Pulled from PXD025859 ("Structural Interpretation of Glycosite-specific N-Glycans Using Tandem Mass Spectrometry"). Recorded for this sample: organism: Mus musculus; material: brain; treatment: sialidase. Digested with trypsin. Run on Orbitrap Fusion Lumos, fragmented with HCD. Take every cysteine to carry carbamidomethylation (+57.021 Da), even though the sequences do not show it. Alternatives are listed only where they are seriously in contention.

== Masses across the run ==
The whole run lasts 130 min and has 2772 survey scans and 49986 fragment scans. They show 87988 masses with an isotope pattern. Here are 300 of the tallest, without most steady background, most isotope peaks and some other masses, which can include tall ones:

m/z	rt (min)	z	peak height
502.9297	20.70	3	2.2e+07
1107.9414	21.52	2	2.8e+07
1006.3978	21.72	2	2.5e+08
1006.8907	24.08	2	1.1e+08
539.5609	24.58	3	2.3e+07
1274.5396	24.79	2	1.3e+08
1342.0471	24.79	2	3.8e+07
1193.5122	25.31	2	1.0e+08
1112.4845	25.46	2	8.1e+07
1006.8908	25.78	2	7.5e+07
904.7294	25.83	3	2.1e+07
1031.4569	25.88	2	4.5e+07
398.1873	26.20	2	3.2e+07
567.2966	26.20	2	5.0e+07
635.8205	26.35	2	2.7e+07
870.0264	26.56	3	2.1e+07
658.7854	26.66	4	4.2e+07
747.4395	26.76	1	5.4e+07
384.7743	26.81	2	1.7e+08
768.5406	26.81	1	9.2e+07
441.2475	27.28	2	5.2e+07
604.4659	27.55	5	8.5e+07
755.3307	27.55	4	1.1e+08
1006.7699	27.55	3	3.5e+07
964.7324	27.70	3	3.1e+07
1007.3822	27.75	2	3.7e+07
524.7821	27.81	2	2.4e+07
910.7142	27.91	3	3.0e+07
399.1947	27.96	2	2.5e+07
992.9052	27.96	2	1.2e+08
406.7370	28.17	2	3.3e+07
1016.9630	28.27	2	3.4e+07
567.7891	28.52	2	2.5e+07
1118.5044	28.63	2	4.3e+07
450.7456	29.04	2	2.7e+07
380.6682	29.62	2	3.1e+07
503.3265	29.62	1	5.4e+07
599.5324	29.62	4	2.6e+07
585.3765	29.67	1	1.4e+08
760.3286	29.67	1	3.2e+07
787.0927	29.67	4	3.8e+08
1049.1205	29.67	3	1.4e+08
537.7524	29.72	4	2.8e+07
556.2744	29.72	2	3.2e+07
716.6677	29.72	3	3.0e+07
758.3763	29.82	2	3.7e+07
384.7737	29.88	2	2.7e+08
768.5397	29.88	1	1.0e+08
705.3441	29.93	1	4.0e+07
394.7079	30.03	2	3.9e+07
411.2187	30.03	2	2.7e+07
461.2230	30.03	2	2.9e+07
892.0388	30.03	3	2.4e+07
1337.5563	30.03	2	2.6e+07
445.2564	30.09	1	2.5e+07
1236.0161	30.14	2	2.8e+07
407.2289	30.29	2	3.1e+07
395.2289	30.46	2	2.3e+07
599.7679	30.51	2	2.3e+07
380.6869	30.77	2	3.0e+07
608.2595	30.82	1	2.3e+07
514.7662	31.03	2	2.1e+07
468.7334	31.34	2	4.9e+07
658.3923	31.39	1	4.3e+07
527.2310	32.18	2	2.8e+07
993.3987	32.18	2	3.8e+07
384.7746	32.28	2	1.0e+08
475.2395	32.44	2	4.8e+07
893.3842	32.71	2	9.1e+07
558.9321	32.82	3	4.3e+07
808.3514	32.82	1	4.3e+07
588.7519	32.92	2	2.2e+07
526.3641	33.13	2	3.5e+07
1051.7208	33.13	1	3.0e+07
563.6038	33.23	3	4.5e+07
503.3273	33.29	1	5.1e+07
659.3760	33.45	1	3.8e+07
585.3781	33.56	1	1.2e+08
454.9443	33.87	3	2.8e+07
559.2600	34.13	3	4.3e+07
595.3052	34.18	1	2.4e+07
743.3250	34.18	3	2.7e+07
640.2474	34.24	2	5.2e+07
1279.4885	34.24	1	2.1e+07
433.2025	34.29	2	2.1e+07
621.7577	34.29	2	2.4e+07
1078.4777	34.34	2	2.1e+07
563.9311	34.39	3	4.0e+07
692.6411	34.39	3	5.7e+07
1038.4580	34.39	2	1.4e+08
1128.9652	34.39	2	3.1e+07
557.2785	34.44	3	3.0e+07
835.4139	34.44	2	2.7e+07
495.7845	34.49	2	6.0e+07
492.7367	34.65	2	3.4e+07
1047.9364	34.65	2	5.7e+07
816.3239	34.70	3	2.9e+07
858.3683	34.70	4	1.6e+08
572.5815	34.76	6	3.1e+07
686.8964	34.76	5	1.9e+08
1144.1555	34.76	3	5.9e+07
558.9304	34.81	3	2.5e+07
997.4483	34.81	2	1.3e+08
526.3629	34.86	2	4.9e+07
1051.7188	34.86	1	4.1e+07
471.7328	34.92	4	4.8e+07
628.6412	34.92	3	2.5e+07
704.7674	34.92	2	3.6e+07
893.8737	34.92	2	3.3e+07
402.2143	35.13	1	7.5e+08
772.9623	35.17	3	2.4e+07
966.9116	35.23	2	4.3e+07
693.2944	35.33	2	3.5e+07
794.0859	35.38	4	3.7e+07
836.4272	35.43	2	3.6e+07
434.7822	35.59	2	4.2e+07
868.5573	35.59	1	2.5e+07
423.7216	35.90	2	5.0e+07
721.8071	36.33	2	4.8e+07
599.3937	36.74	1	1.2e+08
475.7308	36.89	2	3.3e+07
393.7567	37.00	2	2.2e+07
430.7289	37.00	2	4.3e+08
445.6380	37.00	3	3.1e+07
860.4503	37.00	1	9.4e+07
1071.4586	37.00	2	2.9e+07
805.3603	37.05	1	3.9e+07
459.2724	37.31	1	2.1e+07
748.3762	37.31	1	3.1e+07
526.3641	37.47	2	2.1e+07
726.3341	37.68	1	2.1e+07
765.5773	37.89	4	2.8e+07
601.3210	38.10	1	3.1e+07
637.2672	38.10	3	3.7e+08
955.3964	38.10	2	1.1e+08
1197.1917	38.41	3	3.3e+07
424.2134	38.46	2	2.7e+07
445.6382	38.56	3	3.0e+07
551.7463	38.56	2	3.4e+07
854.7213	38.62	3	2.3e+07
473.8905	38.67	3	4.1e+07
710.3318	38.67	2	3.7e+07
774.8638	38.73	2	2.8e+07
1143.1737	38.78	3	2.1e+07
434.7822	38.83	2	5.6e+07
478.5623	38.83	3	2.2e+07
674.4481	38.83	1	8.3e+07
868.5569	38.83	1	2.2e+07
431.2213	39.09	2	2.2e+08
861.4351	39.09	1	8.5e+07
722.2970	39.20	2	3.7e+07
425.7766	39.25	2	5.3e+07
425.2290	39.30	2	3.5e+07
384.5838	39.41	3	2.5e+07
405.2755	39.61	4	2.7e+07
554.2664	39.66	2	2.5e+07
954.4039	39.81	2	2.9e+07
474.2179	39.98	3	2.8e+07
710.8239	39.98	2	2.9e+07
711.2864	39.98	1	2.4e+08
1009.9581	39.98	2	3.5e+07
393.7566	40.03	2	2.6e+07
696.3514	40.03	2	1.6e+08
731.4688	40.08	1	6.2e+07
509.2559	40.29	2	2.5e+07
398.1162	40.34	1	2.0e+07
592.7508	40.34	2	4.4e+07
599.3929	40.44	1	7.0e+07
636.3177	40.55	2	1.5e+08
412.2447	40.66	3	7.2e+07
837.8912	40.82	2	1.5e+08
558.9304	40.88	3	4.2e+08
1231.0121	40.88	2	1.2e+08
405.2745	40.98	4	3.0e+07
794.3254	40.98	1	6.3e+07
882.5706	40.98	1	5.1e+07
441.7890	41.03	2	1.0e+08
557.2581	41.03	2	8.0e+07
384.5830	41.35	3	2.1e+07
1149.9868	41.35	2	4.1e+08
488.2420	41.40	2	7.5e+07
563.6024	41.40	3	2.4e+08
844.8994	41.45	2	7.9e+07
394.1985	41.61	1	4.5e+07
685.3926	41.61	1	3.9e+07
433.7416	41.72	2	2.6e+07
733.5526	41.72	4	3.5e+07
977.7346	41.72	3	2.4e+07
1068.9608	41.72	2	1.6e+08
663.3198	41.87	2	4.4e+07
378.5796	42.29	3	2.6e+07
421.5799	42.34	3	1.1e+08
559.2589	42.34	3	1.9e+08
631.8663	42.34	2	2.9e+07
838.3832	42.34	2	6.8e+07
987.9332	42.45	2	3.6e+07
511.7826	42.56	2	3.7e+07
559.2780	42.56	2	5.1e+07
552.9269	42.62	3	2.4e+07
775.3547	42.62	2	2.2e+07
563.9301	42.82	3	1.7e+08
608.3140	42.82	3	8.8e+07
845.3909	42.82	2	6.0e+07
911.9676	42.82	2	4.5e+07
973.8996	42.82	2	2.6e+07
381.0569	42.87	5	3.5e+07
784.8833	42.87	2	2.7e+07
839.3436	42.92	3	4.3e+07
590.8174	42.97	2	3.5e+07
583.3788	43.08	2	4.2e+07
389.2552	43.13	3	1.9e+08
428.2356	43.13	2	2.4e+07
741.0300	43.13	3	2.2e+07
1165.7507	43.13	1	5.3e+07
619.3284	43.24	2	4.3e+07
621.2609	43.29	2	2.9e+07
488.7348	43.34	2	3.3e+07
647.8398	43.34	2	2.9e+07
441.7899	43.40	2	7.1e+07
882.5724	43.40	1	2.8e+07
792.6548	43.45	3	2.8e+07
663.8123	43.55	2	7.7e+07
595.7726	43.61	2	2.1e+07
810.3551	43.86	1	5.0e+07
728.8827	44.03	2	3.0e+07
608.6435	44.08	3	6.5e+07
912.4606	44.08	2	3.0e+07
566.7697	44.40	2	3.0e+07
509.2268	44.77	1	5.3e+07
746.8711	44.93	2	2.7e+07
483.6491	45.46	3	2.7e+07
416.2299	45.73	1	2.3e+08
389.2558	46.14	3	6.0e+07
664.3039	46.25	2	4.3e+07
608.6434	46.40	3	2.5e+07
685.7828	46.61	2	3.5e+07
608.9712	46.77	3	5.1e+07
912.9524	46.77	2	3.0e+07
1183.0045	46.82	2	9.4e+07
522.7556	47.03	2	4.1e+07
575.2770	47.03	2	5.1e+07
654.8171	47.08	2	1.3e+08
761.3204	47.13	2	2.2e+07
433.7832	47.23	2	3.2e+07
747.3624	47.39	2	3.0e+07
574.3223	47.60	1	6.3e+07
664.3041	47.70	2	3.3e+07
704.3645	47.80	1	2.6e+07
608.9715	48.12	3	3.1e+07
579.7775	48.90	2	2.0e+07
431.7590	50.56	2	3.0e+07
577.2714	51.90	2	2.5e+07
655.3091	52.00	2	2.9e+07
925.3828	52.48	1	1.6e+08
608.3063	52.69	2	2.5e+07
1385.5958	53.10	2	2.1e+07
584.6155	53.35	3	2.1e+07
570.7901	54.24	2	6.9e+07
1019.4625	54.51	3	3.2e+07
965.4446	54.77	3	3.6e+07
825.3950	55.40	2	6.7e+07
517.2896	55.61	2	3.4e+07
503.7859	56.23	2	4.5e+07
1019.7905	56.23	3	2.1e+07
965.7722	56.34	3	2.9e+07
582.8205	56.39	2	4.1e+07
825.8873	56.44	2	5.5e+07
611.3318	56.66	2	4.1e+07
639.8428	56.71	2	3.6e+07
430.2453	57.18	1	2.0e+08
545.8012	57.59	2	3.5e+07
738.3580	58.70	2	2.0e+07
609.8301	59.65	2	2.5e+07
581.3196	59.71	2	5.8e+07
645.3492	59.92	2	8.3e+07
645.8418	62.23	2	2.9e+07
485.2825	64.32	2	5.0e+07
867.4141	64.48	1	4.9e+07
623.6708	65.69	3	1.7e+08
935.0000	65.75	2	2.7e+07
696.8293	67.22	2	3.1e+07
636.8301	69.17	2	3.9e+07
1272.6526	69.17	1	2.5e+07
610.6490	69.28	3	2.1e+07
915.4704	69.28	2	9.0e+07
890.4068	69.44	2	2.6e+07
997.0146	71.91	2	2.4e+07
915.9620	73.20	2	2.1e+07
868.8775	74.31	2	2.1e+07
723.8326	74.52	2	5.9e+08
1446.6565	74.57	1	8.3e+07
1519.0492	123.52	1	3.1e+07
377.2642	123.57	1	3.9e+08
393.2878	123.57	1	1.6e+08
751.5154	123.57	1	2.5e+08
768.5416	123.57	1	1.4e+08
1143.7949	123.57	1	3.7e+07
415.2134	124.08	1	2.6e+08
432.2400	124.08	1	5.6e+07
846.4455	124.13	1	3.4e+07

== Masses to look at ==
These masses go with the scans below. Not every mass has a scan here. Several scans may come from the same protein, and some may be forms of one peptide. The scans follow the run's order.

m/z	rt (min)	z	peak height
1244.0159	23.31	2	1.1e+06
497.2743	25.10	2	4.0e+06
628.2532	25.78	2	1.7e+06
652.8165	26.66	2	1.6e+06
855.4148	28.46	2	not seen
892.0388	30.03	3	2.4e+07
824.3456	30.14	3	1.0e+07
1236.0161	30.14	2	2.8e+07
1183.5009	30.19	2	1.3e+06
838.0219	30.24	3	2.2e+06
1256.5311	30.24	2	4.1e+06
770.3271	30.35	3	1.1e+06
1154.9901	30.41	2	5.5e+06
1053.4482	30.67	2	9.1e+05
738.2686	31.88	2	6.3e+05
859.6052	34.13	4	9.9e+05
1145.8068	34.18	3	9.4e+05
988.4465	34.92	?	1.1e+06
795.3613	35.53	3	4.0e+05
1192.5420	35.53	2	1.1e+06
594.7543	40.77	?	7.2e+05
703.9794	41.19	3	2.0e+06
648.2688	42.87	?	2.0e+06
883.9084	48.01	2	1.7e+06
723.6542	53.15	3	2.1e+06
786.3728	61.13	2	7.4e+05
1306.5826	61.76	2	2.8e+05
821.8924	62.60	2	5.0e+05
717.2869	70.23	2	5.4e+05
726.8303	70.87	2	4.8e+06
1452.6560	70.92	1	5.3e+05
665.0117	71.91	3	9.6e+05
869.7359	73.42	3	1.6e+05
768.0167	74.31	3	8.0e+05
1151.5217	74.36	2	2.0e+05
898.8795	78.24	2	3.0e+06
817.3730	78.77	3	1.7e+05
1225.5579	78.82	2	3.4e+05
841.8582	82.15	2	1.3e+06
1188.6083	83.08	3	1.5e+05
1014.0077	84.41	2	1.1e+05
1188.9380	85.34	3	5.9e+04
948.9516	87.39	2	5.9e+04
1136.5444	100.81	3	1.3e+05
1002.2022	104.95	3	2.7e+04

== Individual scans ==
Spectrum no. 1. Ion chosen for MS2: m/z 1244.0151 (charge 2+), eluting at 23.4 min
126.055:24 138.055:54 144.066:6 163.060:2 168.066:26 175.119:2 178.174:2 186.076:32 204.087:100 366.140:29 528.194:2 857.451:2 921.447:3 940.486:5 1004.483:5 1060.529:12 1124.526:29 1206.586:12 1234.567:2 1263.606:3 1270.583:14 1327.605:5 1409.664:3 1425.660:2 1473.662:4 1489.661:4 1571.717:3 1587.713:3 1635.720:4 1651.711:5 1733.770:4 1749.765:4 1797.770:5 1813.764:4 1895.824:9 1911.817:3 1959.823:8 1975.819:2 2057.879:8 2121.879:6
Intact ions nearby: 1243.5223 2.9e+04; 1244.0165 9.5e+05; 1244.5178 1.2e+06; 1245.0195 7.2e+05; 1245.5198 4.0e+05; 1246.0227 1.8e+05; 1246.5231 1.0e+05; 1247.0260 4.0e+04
Rank 1: not identified

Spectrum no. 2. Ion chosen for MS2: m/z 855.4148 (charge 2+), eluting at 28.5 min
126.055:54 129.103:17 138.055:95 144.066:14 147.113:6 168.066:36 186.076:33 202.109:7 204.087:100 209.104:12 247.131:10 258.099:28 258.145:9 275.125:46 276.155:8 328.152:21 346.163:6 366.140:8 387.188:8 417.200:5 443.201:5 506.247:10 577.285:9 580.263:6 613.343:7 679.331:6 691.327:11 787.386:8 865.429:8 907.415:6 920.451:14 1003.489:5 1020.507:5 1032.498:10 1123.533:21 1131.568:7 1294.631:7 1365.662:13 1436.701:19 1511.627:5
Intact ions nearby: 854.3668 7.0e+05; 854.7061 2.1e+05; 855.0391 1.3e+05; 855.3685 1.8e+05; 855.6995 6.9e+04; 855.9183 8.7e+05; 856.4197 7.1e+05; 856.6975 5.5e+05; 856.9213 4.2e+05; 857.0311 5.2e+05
Rank 1: unknown

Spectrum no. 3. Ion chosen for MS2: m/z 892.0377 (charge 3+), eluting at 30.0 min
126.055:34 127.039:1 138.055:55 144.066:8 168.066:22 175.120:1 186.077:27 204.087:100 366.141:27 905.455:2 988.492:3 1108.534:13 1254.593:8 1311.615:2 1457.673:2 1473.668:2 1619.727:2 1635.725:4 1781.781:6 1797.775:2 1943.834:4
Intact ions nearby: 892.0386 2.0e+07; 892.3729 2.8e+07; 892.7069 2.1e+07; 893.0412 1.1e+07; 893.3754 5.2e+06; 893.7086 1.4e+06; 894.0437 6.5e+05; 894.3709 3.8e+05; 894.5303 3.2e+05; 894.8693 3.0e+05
Rank 1: no confident match

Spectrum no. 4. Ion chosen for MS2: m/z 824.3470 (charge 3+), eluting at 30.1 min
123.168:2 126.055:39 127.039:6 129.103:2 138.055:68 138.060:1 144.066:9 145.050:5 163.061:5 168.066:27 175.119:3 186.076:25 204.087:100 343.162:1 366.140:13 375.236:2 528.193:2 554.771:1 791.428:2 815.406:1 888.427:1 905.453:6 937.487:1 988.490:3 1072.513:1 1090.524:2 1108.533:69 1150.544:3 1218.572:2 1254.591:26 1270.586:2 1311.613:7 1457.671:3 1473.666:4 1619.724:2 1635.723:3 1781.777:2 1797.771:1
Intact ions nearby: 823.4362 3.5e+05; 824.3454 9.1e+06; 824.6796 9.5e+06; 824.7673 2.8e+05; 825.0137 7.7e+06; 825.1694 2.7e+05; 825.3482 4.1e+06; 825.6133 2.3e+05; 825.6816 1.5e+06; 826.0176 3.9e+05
Rank 1: AMDN(HexNAc3Hex5Fuc1)VTVR, 0.90
Protein: Neurotrimin (Ntm, Q99PJ0) (or a close relative)
What each peak is:
138.06,ox HexNAc fragment
144.07,ox HexNAc fragment
168.07,ox HexNAc-2H2O
175.12,y1
186.08,ox HexNAc-H2O
204.09,ox HexNAc
366.14,ox HexHexNAc
375.24,y3
528.19,ox Hex2HexNAc
554.77,Y1(2+)
905.45,Y0
1108.53,Y1
1254.59,Y1+Fuc
1311.61,Y2
1457.67,Y2+Fuc
1473.67,Y3
1635.72,Y4
1797.77,Y5

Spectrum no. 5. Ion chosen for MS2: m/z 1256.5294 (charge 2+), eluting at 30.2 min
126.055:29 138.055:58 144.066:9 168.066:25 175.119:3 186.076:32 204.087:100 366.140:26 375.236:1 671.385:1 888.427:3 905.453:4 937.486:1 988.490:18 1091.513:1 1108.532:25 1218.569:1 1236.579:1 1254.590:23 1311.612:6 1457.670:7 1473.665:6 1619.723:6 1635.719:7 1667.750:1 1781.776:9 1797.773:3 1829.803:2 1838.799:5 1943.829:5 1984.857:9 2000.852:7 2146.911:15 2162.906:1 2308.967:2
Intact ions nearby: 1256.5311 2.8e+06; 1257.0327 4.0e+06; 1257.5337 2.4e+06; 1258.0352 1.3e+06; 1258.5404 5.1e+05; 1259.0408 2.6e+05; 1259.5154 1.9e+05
Rank 1: AMDN(HexNAc4Hex4Fuc1)VTVR, 0.90
Protein: Neurotrimin (Ntm, Q99PJ0) (or a close relative)
What each peak is:
138.06,ox HexNAc fragment
144.07,ox HexNAc fragment
168.07,ox HexNAc-2H2O
175.12,y1
186.08,ox HexNAc-H2O
204.09,ox HexNAc
366.14,ox HexHexNAc
375.24,y3
905.45,Y0
1108.53,Y1
1254.59,Y1+Fuc
1311.61,Y2
1457.67,Y2+Fuc
1473.67,Y3
1635.72,Y4
1797.77,Y5

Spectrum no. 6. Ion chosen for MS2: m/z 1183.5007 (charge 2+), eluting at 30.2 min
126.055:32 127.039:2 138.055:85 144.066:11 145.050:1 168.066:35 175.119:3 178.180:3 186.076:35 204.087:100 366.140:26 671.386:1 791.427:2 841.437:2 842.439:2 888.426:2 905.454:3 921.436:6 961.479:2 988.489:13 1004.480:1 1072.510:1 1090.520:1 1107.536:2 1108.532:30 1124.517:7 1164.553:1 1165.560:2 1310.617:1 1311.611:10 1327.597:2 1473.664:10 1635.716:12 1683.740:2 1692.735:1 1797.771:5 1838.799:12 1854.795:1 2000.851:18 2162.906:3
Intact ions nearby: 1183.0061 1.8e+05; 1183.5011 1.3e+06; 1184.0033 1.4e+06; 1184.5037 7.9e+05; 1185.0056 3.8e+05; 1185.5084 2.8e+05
Rank 1: none found

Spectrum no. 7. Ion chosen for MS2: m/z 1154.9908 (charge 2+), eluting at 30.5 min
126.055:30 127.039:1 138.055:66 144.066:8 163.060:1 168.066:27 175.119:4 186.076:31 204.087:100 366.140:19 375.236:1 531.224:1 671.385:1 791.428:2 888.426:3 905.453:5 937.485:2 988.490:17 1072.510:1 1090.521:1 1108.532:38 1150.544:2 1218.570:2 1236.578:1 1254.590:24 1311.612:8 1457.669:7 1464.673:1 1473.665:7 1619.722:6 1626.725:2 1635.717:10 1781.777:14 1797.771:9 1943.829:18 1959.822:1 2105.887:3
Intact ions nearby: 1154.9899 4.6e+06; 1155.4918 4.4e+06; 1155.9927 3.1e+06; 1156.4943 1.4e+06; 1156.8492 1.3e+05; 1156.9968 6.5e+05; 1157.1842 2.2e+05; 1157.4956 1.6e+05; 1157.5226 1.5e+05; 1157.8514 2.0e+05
Rank 1: AMDN(HexNAc3Hex4Fuc1)VTVR, 0.90
Protein: Neurotrimin (Ntm, Q99PJ0) (or a close relative)
What each peak is:
138.06,ox HexNAc fragment
144.07,ox HexNAc fragment
168.07,ox HexNAc-2H2O
175.12,y1
186.08,ox HexNAc-H2O
204.09,ox HexNAc
366.14,ox HexHexNAc
375.24,y3
531.22,b5
905.45,Y0
1108.53,Y1
1254.59,Y1+Fuc
1311.61,Y2
1457.67,Y2+Fuc
1473.67,Y3
1635.72,Y4
1797.77,Y5

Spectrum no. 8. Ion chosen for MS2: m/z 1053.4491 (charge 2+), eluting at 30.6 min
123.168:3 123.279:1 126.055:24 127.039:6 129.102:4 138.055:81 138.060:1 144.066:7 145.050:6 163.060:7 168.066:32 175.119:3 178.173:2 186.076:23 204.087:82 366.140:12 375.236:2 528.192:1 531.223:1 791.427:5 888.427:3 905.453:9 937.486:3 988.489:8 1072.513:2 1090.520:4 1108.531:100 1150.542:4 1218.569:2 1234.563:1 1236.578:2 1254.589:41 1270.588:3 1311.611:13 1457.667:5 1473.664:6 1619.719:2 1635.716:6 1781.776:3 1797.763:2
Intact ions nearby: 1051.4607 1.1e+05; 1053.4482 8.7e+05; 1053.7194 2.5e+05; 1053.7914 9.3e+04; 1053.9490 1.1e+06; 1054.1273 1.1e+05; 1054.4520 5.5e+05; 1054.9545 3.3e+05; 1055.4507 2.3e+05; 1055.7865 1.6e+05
Rank 1: AMDN(HexNAc2Hex4Fuc1)VTVR, 0.90
Protein: Neurotrimin (Ntm, Q99PJ0) (or a close relative)
What each peak is:
138.06,ox HexNAc fragment
144.07,ox HexNAc fragment
168.07,ox HexNAc-2H2O
175.12,y1
186.08,ox HexNAc-H2O
204.09,ox HexNAc
366.14,ox HexHexNAc
375.24,y3
528.19,ox Hex2HexNAc
531.22,b5
905.45,Y0
1108.53,Y1
1254.59,Y1+Fuc
1311.61,Y2
1457.67,Y2+Fuc
1473.66,Y3
1635.72,Y4
1797.76,Y5

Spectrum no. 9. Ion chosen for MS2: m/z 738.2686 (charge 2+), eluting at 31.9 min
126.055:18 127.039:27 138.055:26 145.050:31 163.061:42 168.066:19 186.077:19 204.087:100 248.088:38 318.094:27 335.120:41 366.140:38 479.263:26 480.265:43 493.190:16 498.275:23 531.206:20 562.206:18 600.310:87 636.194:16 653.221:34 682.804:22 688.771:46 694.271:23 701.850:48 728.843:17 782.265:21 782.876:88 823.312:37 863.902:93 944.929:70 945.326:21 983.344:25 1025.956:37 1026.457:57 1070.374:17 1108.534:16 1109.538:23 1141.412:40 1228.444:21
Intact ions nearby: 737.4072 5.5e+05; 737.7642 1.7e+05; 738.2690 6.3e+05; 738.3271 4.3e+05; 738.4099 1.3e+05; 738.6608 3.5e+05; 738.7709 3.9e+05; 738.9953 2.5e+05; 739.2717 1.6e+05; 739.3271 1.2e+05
Rank 1: EQSGEYECSASND, 0.99
Protein: Neurotrimin (Ntm, Q99PJ0) (or a close relative)
What each peak is:
248.09,y2
318.09,y3-NH3
335.12,y3
493.19,y5
531.21,b5
636.19,y6-NH3
653.22,y6
694.27,b6
782.27,y7
823.31,b7
945.33,y8
983.34,b8
1070.37,b9
1141.41,b10
1228.44,b11

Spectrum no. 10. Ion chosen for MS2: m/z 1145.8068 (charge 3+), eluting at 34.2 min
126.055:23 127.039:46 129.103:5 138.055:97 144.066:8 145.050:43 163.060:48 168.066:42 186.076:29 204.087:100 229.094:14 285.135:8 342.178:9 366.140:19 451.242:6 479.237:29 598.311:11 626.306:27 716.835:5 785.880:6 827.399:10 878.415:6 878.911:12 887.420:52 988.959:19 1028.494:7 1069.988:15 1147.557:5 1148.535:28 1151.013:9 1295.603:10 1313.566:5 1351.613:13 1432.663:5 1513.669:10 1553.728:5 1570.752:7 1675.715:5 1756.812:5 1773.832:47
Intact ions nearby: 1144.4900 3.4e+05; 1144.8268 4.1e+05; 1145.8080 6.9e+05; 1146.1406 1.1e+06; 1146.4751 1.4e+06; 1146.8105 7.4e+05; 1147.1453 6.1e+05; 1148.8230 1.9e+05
Rank 1: NNIHFPGHN(HexNAc2Hex9)YTTR, 0.90
Protein: P2X purinoceptor 7 (P2rx7, Q9Z1M0)
What each peak is:
138.06,ox HexNAc fragment
144.07,ox HexNAc fragment
168.07,ox HexNAc-2H2O
186.08,ox HexNAc-H2O
204.09,ox HexNAc
229.09,b2
285.14,internal HF
342.18,b3
366.14,ox HexHexNAc
451.24,a4
479.24,b4
598.31,a5
626.31,b5
785.88,Y0(2+)
887.42,Y1(2+)
988.96,Y2(2+)
1069.99,Y3(2+)
1151.01,Y4(2+)
1295.60,b11
1570.75,Y0
1773.83,Y1

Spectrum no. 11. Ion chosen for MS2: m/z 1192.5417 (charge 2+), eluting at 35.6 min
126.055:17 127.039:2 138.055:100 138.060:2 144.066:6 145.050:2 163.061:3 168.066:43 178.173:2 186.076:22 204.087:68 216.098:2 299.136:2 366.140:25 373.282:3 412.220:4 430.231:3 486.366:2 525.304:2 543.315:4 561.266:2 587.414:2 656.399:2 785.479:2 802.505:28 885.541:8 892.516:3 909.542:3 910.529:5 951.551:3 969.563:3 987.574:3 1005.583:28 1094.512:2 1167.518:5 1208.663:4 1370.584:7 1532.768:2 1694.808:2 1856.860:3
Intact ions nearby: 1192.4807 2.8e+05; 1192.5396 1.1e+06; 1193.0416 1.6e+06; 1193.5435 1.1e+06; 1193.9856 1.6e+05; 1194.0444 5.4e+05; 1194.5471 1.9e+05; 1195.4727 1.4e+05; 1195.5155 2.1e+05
Rank 1: NTTILLK with an N-glycan of about 1582 Da, composition not settled, 0.90
Protein: Transmembrane protein 87A (Tmem87a, Q8BXN9)
What each peak is:
138.06,ox HexNAc fragment
144.07,ox HexNAc fragment
168.07,ox HexNAc-2H2O
186.08,ox HexNAc-H2O
204.09,ox HexNAc
216.10,b2
299.14,b3-H2O
366.14,ox HexHexNAc
373.28,y3
412.22,b4-H2O
430.23,b4
486.37,y4
525.30,b5-H2O
543.32,b5
587.41,y5
656.40,b6
802.51,Y0
1005.58,Y1
1208.66,Y2
1532.77,Y4

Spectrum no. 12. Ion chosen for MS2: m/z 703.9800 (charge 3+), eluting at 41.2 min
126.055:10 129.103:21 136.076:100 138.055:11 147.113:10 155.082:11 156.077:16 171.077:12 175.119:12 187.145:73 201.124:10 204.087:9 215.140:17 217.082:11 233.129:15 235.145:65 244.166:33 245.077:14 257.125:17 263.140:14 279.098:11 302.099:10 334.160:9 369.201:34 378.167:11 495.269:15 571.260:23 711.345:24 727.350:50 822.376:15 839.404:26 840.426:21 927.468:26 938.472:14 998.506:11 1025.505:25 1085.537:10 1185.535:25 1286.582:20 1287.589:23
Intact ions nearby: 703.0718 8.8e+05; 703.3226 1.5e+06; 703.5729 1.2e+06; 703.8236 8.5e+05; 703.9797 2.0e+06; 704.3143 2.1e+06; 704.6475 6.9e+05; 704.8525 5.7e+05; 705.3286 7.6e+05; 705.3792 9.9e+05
Rank 1: VYDEGPYTCSVQTDNHPK, 0.99
Protein: Neurotrimin (Ntm, Q99PJ0) (or a close relative)
What each peak is:
129.10,y1-H2O
136.08,immonium Y
147.11,y1
155.08,internal GP
217.08,internal TD
235.15,a2
244.17,y2
245.08,internal DE
263.14,b2
279.10,internal YD
302.10,internal DEG
378.17,b3
495.27,y4
711.35,y6
822.38,y7-NH3
839.40,y7
938.47,y8
1025.51,y9
1185.54,y10
1286.58,y11
1287.59,y11 isotope

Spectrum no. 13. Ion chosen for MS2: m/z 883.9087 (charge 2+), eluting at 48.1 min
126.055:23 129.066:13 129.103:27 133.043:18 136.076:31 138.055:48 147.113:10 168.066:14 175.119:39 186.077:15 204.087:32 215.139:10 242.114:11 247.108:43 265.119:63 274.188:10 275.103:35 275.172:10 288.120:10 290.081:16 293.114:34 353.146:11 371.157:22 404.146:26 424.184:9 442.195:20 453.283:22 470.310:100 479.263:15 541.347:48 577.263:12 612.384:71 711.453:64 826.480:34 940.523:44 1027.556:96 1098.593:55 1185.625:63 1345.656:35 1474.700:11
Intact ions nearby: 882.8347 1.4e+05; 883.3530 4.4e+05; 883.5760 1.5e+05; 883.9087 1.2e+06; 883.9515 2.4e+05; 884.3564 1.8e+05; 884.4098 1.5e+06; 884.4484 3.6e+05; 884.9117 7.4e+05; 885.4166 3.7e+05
Rank 1: EYECSASNDVAAPVVR, 0.99
Protein: Neurotrimin (Ntm, Q99PJ0)
What each peak is:
133.04,immonium C(cam)
136.08,immonium Y
175.12,y1
265.12,a2
274.19,y2
275.10,b2-H2O
290.08,internal EC
293.11,b2
404.15,b3-H2O
453.28,y4-NH3
470.31,y4
541.35,y5
612.38,y6
711.45,y7
826.48,y8
940.52,y9
1027.56,y10
1098.59,y11
1185.63,y12
1345.66,y13
1474.70,y14

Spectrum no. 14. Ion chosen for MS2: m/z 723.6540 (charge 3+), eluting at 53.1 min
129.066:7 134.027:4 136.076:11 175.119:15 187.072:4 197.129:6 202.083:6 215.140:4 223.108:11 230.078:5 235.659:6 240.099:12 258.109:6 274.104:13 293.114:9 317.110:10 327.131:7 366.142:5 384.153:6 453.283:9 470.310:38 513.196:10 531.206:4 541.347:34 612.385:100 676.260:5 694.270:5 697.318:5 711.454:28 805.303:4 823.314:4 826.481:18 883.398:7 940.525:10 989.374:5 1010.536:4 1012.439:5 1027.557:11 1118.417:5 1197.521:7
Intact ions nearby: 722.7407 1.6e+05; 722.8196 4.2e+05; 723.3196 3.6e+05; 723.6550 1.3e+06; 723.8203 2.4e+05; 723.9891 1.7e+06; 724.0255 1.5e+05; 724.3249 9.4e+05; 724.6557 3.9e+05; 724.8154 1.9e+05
Rank 1: EQSGEYECSASNDVAAPVVR as its M+1 isotope, 0.65
Protein: Neurotrimin (Ntm, Q99PJ0), if the peptide is right
What each peak is:
136.08,immonium Y
175.12,y1
187.07,internal GE
197.13,internal PV
202.08,internal SN
230.08,internal ND
235.66,y4(2+)
240.10,b2-H2O
258.11,b2
274.10,internal SGE
293.11,internal EY
317.11,internal SND
327.13,b3-H2O
384.15,b4-H2O
453.28,y4-NH3
470.31,y4
513.20,b5-H2O
531.21,b5
541.35,y5
612.39,y6
676.26,b6-H2O
694.27,b6
711.45,y7
805.30,b7-H2O
823.31,b7
826.48,y8
940.53,y9
1010.54,y10-NH3
1027.56,y10

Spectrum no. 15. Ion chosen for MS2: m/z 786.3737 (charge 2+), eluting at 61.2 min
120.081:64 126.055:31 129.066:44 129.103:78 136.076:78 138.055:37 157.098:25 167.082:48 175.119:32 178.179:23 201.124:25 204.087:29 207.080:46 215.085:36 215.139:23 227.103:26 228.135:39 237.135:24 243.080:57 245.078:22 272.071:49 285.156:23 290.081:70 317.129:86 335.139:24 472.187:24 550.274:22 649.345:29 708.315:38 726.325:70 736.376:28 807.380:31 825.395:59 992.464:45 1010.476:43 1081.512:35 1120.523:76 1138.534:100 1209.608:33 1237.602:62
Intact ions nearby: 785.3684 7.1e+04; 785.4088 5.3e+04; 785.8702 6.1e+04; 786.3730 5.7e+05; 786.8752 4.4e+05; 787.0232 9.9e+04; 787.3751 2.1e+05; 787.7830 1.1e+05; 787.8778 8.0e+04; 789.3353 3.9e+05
Rank 1: ECISVHVGQAGVQMG, 0.99
Protein: Tubulin alpha-4A chain (Tuba4a, P68368) (or a close relative)
What each peak is:
129.07,internal AG
129.10,internal VG-CO
157.10,internal VG
201.12,internal IS
207.08,y2
228.14,internal VQ
237.14,internal VH
272.07,b2-H2O
285.16,internal VGQ
290.08,b2
317.13,y3-H2O
335.14,y3
472.19,b4-H2O
708.32,b6-H2O
726.33,b6
807.38,b7-H2O
825.40,b7
992.46,b9-H2O
1010.48,b9
1081.51,b10
1120.52,b11-H2O
1138.53,b11
1209.61,a12
1237.60,b12

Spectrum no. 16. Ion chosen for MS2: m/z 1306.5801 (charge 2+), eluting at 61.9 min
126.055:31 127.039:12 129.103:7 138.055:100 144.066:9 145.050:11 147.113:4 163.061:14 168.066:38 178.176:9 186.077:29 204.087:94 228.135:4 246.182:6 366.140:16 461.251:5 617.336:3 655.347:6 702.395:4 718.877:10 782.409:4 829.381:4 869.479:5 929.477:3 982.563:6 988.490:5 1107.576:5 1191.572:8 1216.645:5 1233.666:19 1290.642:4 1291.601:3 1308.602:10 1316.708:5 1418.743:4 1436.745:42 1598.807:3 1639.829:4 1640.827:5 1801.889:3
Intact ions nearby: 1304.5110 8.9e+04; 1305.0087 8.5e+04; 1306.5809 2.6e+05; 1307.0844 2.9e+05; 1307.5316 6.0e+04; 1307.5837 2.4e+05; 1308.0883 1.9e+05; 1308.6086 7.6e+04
Rank 1: HN(HexNAc2Hex6)LTIFFDVK, 0.90
Protein: Glycerophosphodiester phosphodiesterase 1 (Gde1, Q9JL56)
What each peak is:
129.10,y1-H2O
138.06,ox HexNAc fragment
144.07,ox HexNAc fragment
147.11,y1
168.07,ox HexNAc-2H2O
186.08,ox HexNAc-H2O
204.09,ox HexNAc
228.14,internal NL
246.18,y2
366.14,ox HexHexNAc
617.34,Y0(2+)
655.35,y5
718.88,Y1(2+)
869.48,y7
982.56,y8
988.49,b8
1233.67,Y0
1436.75,Y1
1639.83,Y2
1640.83,Y2 isotope
1801.89,Y3

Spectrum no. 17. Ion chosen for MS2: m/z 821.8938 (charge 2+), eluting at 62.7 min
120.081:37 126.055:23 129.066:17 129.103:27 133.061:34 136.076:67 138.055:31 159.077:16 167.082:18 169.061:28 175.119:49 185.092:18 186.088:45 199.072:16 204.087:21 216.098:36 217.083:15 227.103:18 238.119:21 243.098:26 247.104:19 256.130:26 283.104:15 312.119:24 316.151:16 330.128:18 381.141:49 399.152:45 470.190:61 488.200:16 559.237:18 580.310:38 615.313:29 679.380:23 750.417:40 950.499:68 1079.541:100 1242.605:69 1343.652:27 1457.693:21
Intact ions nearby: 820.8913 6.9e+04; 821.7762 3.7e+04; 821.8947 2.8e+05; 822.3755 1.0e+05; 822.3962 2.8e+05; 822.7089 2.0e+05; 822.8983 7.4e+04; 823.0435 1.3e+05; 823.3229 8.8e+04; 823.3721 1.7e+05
Rank 1: GQNTYEEAAVYIQ(deam)R, 0.95
Protein: Guanine nucleotide-binding protein G(z) subunit alpha (Gnaz, O70443)
What each peak is:
136.08,immonium Y
169.06,b2-NH3
175.12,y1
186.09,b2
216.10,internal NT
283.10,b3-NH3
312.12,internal EEA-H2O
330.13,internal EEA
580.31,y4
679.38,y5
750.42,y6
950.50,y8
1079.54,y9
1242.61,y10
1343.65,y11
1457.69,y12

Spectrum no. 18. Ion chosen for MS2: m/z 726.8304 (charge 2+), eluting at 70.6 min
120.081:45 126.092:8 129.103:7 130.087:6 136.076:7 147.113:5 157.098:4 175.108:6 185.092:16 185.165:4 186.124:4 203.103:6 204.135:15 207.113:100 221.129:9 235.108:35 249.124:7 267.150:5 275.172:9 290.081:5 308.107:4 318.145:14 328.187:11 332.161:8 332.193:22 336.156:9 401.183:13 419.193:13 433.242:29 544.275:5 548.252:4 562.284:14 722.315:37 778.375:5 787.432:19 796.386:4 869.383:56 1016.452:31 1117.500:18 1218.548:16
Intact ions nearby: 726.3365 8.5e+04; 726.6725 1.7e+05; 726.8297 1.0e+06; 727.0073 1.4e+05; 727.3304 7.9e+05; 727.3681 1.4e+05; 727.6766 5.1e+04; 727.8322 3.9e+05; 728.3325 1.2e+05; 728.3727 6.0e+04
Rank 1: SFTTFFCETGAGK, 0.99
Protein: Tubulin alpha-4A chain (Tuba4a, P68368) (or a close relative)
What each peak is:
120.08,immonium F
129.10,y1-H2O
130.09,y1-NH3
147.11,y1
175.11,internal TT-CO
185.09,internal TT-H2O
186.12,y2-H2O
203.10,internal TT
204.14,y2
207.11,a2
221.13,internal FT-CO
235.11,b2
249.12,internal FT
275.17,y3
290.08,internal CE
308.11,internal FC
318.15,b3-H2O
332.19,y4
336.16,b3
419.19,b4-H2O
433.24,y5
544.28,y6-H2O
562.28,y6
722.32,y7
869.38,y8
1016.45,y9
1117.50,y10
1218.55,y11

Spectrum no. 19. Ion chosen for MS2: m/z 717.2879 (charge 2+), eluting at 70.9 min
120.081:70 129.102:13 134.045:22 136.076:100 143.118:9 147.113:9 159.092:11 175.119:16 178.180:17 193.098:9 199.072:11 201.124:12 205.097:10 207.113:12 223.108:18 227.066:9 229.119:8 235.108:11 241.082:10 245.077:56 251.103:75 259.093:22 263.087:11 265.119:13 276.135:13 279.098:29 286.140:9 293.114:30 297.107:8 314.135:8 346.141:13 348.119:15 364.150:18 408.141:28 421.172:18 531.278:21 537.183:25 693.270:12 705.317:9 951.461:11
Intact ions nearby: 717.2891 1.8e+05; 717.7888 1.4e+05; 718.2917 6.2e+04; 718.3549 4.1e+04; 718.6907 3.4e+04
Rank 1: DYEEVGIDSYED, 0.50; alternatively DYEEVGLDSYED, 0.50
The sequence fits with Ile and with Leu.
Protein: Tubulin alpha-4A chain (Tuba4a, P68368) (or a close relative)
What each peak is (top candidate):
134.05,y1
136.08,immonium Y
201.12,internal EV-CO
229.12,internal EV
241.08,internal EE-H2O
245.08,y2-H2O
251.10,a2
259.09,internal EE
263.09,y2
265.12,internal YE-CO
279.10,b2
286.14,internal EVG
293.11,internal YE
408.14,b3
537.18,b4
693.27,b6

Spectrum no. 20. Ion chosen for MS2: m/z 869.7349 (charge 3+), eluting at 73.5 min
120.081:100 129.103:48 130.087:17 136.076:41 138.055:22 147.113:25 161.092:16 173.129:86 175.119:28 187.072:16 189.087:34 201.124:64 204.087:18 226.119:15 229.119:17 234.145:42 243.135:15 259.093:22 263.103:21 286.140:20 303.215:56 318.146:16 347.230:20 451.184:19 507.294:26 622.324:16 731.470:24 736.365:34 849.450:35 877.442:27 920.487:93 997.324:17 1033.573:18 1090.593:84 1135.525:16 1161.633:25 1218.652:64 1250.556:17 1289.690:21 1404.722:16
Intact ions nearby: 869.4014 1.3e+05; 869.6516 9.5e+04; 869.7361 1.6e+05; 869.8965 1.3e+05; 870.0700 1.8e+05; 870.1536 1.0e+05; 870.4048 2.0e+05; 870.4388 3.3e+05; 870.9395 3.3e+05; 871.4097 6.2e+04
Rank 1: SIVEGIIEEEEEDEEGSESVN(deam)KR, 0.90
Protein: Protein phosphatase methylesterase 1 (Ppme1, Q8BVQ5)
What each peak is:
173.13,a2
175.12,y1
201.12,b2
286.14,internal VEG
303.22,y2
877.44,y8
1135.53,y10
1250.56,y11

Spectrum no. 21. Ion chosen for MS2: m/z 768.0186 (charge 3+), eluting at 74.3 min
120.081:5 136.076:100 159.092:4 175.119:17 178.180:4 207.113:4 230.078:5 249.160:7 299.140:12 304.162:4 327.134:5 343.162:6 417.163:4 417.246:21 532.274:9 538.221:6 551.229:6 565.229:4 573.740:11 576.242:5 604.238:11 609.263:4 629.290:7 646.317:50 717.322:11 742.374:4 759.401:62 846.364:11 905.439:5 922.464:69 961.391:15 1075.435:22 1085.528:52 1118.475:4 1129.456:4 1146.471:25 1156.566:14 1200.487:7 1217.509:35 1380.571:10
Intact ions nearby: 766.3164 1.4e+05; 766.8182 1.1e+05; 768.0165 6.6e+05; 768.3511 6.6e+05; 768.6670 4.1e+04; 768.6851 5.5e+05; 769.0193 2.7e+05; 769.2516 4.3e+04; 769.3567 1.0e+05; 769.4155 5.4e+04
Rank 1: SSEYHLEDNAAYYLNDLER, 0.99
Protein: Guanine nucleotide-binding protein G(z) subunit alpha (Gnaz, O70443)
What each peak is:
136.08,immonium Y
175.12,y1
230.08,internal DN
299.14,internal YY-CO
304.16,y2
327.13,internal YY
343.16,internal LND
417.25,y3
532.27,y4
538.22,b9(2+)
565.23,b10-NH3(2+)
573.74,b10(2+)
576.24,a5
604.24,b5
609.26,b11(2+)
629.29,y5-NH3
646.32,y5
717.32,b6
742.37,y6-NH3
759.40,y6
846.36,b7
905.44,y7-NH3
922.46,y7
961.39,b8
1075.44,b9
1085.53,y8
1118.48,a10
1129.46,b10-NH3
1146.47,b10
1156.57,y9
1200.49,b11-NH3
1217.51,b11
1380.57,b12

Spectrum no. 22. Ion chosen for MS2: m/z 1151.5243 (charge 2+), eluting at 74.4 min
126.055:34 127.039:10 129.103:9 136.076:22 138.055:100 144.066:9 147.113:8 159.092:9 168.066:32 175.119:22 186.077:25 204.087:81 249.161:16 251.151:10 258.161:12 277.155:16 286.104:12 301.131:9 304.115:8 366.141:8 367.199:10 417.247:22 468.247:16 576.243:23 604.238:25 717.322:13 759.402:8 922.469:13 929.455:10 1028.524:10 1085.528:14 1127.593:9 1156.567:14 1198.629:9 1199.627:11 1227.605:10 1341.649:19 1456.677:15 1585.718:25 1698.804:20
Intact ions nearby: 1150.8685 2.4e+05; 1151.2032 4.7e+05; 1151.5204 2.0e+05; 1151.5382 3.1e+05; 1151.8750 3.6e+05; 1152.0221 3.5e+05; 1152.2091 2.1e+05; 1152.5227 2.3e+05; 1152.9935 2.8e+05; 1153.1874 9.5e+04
Same neutral mass as scan 21, in a different charge state and at about the same time. The peaks in common include scan 21's b5, b6, y1, y3, y6, y7, y8 and y9.
Rank 1: SSEYHLEDNAAYYLNDLER, 0.99
Protein: Guanine nucleotide-binding protein G(z) subunit alpha (Gnaz, O70443)
What each peak is:
136.08,immonium Y
175.12,y1
286.10,b3-H2O
304.12,b3
417.25,y3
576.24,a5
604.24,b5
717.32,b6
759.40,y6
922.47,y7
1085.53,y8
1156.57,y9
1227.61,y10
1341.65,y11
1456.68,y12
1585.72,y13
1698.80,y14

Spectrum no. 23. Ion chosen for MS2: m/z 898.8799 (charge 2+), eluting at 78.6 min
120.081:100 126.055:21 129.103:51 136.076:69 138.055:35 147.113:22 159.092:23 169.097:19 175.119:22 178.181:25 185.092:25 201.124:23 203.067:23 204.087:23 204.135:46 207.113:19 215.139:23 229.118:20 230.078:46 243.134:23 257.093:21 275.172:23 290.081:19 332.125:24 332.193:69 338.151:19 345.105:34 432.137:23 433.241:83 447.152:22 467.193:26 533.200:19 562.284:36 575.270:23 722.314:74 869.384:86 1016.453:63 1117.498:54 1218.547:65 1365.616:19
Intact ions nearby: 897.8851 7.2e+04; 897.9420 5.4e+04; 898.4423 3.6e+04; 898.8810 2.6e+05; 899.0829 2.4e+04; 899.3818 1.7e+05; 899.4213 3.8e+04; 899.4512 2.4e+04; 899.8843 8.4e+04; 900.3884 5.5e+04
Against scan 18, this peptide measures about 344.10 Da heavier. The peaks in common include that scan's y4, y5, y6, y7, y8, y9, y10 and y11.
Rank 1: GGDDSFTTFFCETGAGK, 0.99
Protein: Tubulin alpha-4A chain (Tuba4a, P68368) (or a close relative)
What each peak is:
120.08,immonium F
129.10,y1-H2O
147.11,y1
203.07,internal DS
204.14,y2
230.08,b3
275.17,y3
290.08,internal CE
332.19,y4
345.11,b4
432.14,b5
433.24,y5
562.28,y6
722.31,y7
869.38,y8
1016.45,y9
1117.50,y10
1218.55,y11
1365.62,y12

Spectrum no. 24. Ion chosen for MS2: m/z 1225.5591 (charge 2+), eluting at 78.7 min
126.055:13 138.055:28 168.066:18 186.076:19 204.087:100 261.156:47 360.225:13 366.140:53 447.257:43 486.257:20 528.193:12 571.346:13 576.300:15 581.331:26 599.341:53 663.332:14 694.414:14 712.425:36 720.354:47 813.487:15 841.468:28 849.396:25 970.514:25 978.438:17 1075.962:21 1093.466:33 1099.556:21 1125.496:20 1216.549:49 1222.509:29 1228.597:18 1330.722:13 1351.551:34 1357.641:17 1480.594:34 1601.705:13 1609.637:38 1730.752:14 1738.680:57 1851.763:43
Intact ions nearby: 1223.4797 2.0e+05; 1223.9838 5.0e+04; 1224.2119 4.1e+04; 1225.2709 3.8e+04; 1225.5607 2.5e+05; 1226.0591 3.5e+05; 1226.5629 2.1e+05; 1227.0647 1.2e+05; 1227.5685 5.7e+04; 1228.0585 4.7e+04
Compared with scan 20, the neutral mass is about 157.08 Da lighter. Moved by the same mass: scan 20's y8 to 720.35 (y7 here), y10 to 978.44 (y9 here), y11 to 1093.47 (y10 here).
Rank 1: SIVEGIIEEEEEDEEGSESVNK, 0.99
Protein: Protein phosphatase methylesterase 1 (Ppme1, Q8BVQ5)
What each peak is:
261.16,y2
360.23,y3
447.26,y4
486.26,b5
571.35,a6
576.30,y5
581.33,b6-H2O
599.34,b6
663.33,y6
694.41,b7-H2O
712.43,b7
720.35,y7
841.47,b8
849.40,y8
970.51,b9
978.44,y9
1075.96,y19(2+)
1093.47,y10
1099.56,b10
1125.50,y20(2+)
1216.55,p-H2O(2+)
1222.51,y11
1228.60,b11
1351.55,y12
1357.64,b12
1480.59,y13
1601.71,b14
1609.64,y14
1730.75,b15
1738.68,y15
1851.76,y16

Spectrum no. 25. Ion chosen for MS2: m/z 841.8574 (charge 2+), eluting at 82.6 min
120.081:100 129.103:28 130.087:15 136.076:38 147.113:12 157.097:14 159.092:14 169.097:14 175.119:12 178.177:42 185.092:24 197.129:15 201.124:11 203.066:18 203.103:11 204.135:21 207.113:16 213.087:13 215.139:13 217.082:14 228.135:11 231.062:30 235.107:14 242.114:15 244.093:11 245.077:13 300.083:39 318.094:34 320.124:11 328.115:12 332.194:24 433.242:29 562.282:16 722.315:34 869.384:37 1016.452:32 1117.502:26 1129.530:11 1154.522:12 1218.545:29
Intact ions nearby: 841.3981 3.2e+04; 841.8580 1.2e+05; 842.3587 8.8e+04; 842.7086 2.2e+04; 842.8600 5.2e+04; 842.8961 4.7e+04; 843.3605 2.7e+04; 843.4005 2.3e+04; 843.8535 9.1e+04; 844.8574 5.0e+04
Relative to scan 23, this peptide measures about 114.05 Da lighter. Recurring here: scan 23's y4, y5, y6, y7, y8, y9, y10 and y11. Moved by the same mass: scan 23's b4 to 231.06 (b2 here), b5 to 318.09 (b3 here).
Rank 1: DDSFTTFFCETGAGK, 0.99
Protein: Tubulin alpha-4A chain (Tuba4a, P68368) (or a close relative)
What each peak is:
120.08,immonium F
129.10,y1-H2O
130.09,y1-NH3
147.11,y1
185.09,internal TT-H2O
203.07,a2
203.10,internal TT
204.14,y2
207.11,internal SF-CO
231.06,b2
235.11,internal SF
300.08,b3-H2O
318.09,b3
332.19,y4
433.24,y5
562.28,y6
722.32,y7
869.38,y8
1016.45,y9
1117.50,y10
1218.55,y11

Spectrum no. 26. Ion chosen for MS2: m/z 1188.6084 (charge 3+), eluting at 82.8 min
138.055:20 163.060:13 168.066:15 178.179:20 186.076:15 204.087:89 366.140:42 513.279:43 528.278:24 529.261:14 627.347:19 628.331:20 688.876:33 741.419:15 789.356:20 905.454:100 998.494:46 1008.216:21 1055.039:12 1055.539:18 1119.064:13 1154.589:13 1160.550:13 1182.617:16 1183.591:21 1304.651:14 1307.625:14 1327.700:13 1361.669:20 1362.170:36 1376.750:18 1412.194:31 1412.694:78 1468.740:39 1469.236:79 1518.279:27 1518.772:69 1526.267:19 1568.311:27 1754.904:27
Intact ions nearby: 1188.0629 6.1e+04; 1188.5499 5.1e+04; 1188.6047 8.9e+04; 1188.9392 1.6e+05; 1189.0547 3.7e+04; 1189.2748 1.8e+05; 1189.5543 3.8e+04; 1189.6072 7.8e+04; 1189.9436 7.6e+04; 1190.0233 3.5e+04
Rank 1: TAGAQVVLTDQ(deam)ELQLWPSDLDKPSASEGLPPGSR, 0.75; alternatively TAGAQVVLTDQELQ(deam)LWPSDLDKPSASEGLPPGSR, 0.05
These differ only in where the modification sits.
Protein: 2',3'-cyclic-nucleotide 3'-phosphodiesterase (Cnp, P16330), if the peptide is right
What each peak is (top candidate):
513.28,y5
528.28,b6
529.26,y11(2+)
627.35,b7
905.45,y18(2+)
998.49,y19(2+)
1055.04,y20(2+)
1055.54,y20(2+) isotope
1119.06,y21(2+)
1154.59,y12
1182.62,p-H2O(3+)
1304.65,y24(2+)
1362.17,y25(2+)
1412.69,y26(2+)
1469.24,y27(2+)
1518.77,y28(2+)
1526.27,b29(2+)
1568.31,y29(2+)
1754.90,b16

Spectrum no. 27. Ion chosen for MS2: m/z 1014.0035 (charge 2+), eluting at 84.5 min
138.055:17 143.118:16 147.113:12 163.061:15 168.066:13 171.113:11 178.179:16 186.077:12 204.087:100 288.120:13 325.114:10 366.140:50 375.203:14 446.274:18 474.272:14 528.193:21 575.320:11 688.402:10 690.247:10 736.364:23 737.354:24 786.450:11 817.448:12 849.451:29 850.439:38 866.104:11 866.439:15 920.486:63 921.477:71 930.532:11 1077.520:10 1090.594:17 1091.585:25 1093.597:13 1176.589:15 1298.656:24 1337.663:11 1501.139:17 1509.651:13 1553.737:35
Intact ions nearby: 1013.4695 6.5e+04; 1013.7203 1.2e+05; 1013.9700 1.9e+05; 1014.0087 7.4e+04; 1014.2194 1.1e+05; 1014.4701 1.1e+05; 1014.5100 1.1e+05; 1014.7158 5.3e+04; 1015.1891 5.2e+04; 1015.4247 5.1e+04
Rank 1: AVGFVSEDEYLEIQ(deam)GITR, 0.99
Protein: Neurotrimin (Ntm, Q99PJ0)
What each peak is:
143.12,a2
171.11,b2
375.20,b4
446.27,y4
474.27,b5
575.32,y5
688.40,y6
817.45,y7
930.53,y8
1093.60,y9
1337.66,y11
1553.74,y13

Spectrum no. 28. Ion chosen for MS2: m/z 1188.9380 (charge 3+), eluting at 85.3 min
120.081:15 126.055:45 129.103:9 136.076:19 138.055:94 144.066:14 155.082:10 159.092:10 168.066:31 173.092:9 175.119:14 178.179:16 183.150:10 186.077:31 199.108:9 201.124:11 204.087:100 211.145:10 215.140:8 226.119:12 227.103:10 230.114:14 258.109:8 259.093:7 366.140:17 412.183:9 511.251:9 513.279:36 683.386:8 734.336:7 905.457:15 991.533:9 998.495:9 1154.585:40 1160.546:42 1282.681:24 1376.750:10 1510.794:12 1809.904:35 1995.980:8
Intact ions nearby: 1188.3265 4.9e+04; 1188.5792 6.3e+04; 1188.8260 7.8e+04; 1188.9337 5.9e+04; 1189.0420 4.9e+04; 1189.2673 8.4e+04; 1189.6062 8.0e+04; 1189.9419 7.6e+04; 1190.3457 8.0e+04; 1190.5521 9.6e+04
Rank 1: TAGAQVVLTDQ(deam)ELQLWPSDLDKPSASEGLPPGSR as its M+1 isotope, 0.35; alternatively TAGAQVVLTDQELQ(deam)LWPSDLDKPSASEGLPPGSR as its M+1 isotope, 0.35; alternatively TAGAQ(deam)VVLTDQ(deam)ELQLWPSDLDKPSASEGLPPGSR, 0.10; alternatively TAGAQ(deam)VVLTDQELQ(deam)LWPSDLDKPSASEGLPPGSR, 0.10
Protein: 2',3'-cyclic-nucleotide 3'-phosphodiesterase (Cnp, P16330)
What each peak is (top candidate):
155.08,b2-H2O
159.09,immonium W
173.09,b2
175.12,y1
230.11,b3
412.18,b5-NH3
511.25,b6-NH3
513.28,y5
683.39,y7
905.46,y18(2+)
998.50,y19(2+)
1154.59,y12
1282.68,y13
1510.79,y15
1809.90,y18
1995.98,y19

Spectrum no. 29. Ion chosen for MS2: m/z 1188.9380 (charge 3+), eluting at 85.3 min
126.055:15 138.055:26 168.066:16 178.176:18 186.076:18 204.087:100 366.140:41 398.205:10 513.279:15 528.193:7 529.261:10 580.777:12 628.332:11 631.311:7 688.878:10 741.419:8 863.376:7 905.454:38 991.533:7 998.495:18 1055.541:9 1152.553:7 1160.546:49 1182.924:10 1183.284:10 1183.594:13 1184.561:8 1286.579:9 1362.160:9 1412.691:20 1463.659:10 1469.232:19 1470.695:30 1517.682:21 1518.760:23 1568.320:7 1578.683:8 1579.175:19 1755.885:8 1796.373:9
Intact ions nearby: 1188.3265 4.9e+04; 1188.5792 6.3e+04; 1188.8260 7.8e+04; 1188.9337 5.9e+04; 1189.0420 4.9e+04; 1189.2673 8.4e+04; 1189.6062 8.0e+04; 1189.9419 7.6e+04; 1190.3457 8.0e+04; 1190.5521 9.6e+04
Rank 1: TAGAQ(deam)VVLTDQ(deam)ELQLWPSDLDKPSASEGLPPGSR, 0.30; alternatively TAGAQ(deam)VVLTDQELQ(deam)LWPSDLDKPSASEGLPPGSR, 0.30
These differ only in where the modification sits.
Protein: 2',3'-cyclic-nucleotide 3'-phosphodiesterase (Cnp, P16330), if the peptide is right
What each peak is (top candidate):
398.21,y8-NH3(2+)
513.28,y5
529.26,b6
628.33,b7
741.42,b8
905.45,y18(2+)
998.50,y19(2+)
1182.92,p-H2O(3+)
1362.16,y25(2+)
1412.69,y26(2+)
1469.23,y27(2+)
1518.76,y28(2+)
1755.89,b16

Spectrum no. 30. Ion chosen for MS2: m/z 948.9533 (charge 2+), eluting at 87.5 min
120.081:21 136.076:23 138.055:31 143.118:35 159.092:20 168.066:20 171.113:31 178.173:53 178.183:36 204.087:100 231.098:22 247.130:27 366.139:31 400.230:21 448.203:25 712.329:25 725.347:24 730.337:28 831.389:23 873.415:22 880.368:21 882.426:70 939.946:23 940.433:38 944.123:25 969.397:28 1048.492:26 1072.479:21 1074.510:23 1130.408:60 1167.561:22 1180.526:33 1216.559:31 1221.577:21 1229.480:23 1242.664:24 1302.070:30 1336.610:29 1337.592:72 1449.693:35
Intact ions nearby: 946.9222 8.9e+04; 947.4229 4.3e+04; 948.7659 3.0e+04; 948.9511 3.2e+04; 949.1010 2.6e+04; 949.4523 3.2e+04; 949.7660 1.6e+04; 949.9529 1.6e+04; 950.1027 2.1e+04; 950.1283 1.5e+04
Rank 1: GTGGVDTAATGSVFDISNLD, 0.90
Protein: Creatine kinase U-type, mitochondrial (Ckmt1, P30275)
What each peak is:
120.08,immonium F
247.13,y2
448.20,y4
712.33,b9-H2O
730.34,b9
831.39,b10
939.95,p-H2O(2+)
940.43,p-NH3(2+)
1048.49,y10-H2O
1074.51,b13
1167.56,y11
1221.58,b14
1336.61,b15
1449.69,b16

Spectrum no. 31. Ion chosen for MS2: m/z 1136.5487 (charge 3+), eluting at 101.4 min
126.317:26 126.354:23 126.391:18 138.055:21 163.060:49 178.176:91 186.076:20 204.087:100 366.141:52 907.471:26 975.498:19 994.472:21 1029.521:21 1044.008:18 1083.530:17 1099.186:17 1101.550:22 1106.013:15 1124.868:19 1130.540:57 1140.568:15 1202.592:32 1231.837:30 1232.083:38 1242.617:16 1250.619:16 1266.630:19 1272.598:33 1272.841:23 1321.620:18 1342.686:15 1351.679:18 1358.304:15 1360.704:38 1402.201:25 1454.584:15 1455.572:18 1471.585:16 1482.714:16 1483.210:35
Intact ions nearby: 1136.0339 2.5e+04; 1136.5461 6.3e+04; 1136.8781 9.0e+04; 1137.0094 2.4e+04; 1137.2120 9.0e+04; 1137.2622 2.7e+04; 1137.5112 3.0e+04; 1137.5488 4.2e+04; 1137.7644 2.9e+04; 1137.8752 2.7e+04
Rank 1: LSDQCTGLQGFLVFHSFGGGTGSGFTSLLMER as its M+1 isotope, 0.35; alternatively LSDQ(deam)CTGLQGFLVFHSFGGGTGSGFTSLLMER, 0.20
Deamidation and a 13C precursor both add about 1 Da.
Protein: Tubulin alpha-4A chain (Tuba4a, P68368), if the peptide is right
What each peak is (top candidate):
994.47,y19(2+)
1044.01,y20(2+)
1130.54,p-NH3(3+)
1140.57,y10
1202.59,y23(2+)
1266.63,y24(2+)
1321.62,b26-NH3(2+)
1342.69,y26-H2O(2+)
1351.68,y26(2+)
1402.20,y27(2+)

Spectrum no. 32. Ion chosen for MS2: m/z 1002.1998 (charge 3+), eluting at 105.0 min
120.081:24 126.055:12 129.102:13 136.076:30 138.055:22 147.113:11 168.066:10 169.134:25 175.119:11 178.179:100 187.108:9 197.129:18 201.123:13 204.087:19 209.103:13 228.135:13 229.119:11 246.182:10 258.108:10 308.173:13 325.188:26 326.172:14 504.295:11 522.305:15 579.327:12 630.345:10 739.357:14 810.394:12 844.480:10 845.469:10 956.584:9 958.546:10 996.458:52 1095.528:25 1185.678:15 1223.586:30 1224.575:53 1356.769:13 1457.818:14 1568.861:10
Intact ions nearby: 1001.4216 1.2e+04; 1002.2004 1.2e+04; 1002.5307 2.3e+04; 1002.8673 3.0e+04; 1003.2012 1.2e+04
Rank 1: AHVTLGCAADVQPVQTGLDLLDILQ(deam)Q(deam)VK, 0.80
Protein: 2',3'-cyclic-nucleotide 3'-phosphodiesterase (Cnp, P16330), if the peptide is right
What each peak is:
129.10,y1-H2O
147.11,y1
209.10,b2
246.18,y2
258.11,internal AAD
308.17,b3
325.19,internal VQP
504.30,b5-H2O
522.31,b5
579.33,b6
739.36,b7
810.39,b8
845.47,y7
958.55,y8
996.46,b10
1095.53,b11
1223.59,b12
1356.77,y12
1457.82,y13

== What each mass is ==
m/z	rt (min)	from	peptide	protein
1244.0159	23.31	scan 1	not assigned	-
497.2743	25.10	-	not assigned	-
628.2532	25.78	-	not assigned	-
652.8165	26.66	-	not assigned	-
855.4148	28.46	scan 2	not assigned	-
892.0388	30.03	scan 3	not assigned	-
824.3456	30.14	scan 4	AMDN(HexNAc3Hex5Fuc1)VTVR	Ntm (or a close relative)
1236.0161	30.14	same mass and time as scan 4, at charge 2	AMDN(HexNAc3Hex5Fuc1)VTVR	Ntm (or a close relative)
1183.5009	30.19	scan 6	not assigned	-
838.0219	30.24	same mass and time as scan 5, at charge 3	AMDN(HexNAc4Hex4Fuc1)VTVR	Ntm (or a close relative)
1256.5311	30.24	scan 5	AMDN(HexNAc4Hex4Fuc1)VTVR	Ntm (or a close relative)
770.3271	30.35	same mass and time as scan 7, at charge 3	AMDN(HexNAc3Hex4Fuc1)VTVR	Ntm (or a close relative)
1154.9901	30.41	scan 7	AMDN(HexNAc3Hex4Fuc1)VTVR	Ntm (or a close relative)
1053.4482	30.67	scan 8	AMDN(HexNAc2Hex4Fuc1)VTVR	Ntm (or a close relative)
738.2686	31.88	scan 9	EQSGEYECSASND	Ntm (or a close relative)
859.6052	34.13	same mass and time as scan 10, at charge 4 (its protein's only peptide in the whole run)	NNIHFPGHN(HexNAc2Hex9)YTTR	P2rx7 (rests on one peptide)
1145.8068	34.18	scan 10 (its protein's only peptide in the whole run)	NNIHFPGHN(HexNAc2Hex9)YTTR	P2rx7 (rests on one peptide)
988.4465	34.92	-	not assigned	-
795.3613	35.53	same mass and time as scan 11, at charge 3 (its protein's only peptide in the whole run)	NTTILLK with an N-glycan of about 1582 Da, composition not settled	Tmem87a (rests on one peptide)
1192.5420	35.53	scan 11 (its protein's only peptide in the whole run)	NTTILLK, glycosylated (about 1582 Da of glycan, composition uncertain)	Tmem87a (rests on one peptide)
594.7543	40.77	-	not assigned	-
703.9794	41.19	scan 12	VYDEGPYTCSVQTDNHPK	Ntm (or a close relative)
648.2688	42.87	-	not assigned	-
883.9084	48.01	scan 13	EYECSASNDVAAPVVR	Ntm
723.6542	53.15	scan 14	EQSGEYECSASNDVAAPVVR as its M+1 isotope (uncertain)	Ntm, if the peptide is right
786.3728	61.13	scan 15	ECISVHVGQAGVQMG	Tuba4a (or a close relative)
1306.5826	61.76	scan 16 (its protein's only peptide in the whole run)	HN(HexNAc2Hex6)LTIFFDVK	Gde1 (rests on one peptide)
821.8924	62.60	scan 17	GQNTYEEAAVYIQ(deam)R	Gnaz
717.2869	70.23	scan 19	DYEEVGIDSYED (I or L uncertain)	Tuba4a (or a close relative)
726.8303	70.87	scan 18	SFTTFFCETGAGK	Tuba4a (or a close relative)
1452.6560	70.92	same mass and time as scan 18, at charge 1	SFTTFFCETGAGK	Tuba4a (or a close relative)
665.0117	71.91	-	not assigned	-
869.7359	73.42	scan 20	SIVEGIIEEEEEDEEGSESVN(deam)KR	Ppme1
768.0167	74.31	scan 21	SSEYHLEDNAAYYLNDLER	Gnaz
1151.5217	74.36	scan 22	SSEYHLEDNAAYYLNDLER	Gnaz
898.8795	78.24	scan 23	GGDDSFTTFFCETGAGK	Tuba4a (or a close relative)
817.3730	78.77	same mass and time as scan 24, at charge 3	SIVEGIIEEEEEDEEGSESVNK	Ppme1
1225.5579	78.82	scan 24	SIVEGIIEEEEEDEEGSESVNK	Ppme1
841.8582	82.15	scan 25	DDSFTTFFCETGAGK	Tuba4a (or a close relative)
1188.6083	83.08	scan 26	TAGAQVVLTDQ(deam)ELQLWPSDLDKPSASEGLPPGSR (uncertain)	Cnp, if the peptide is right
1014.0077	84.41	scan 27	AVGFVSEDEYLEIQ(deam)GITR	Ntm
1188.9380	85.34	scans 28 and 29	TAGAQVVLTDQ(deam)ELQLWPSDLDKPSASEGLPPGSR as its M+1 isotope (modification uncertain)	Cnp
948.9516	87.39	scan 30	GTGGVDTAATGSVFDISNLD	Ckmt1
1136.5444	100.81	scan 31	LSDQCTGLQGFLVFHSFGGGTGSGFTSLLMER as its M+1 isotope (only a guess)	Tuba4a, if the peptide is right
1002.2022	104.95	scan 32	AHVTLGCAADVQPVQTGLDLLDILQ(deam)Q(deam)VK (uncertain)	Cnp, if the peptide is right

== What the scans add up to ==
- Scans 4, 5, 7, 8, 9, 12, 13 and 27: 5 peptides of Neurotrimin (Ntm, Q99PJ0). These scans cover residues 41-48, 107-124 and 176-213 of its 344 residues. 3 of the peptides could also come from a close relative. Scan 14 may belong here too.
- Scans 15, 18, 19, 23 and 25: 5 peptides of Tubulin alpha-4A chain (Tuba4a, P68368). These scans cover residues 3-17, 44-60 and 431-442 of its 448 residues. Each could also come from a close relative. Scan 31 may belong here too.
- Scans 17, 21 and 22: 2 peptides of Guanine nucleotide-binding protein G(z) subunit alpha (Gnaz, O70443). These scans cover residues 144-162 and 293-306 of its 355 residues.
- Scans 20 and 24: 2 peptides of Protein phosphatase methylesterase 1 (Ppme1, Q8BVQ5). These scans cover residues 249-271 of its 386 residues.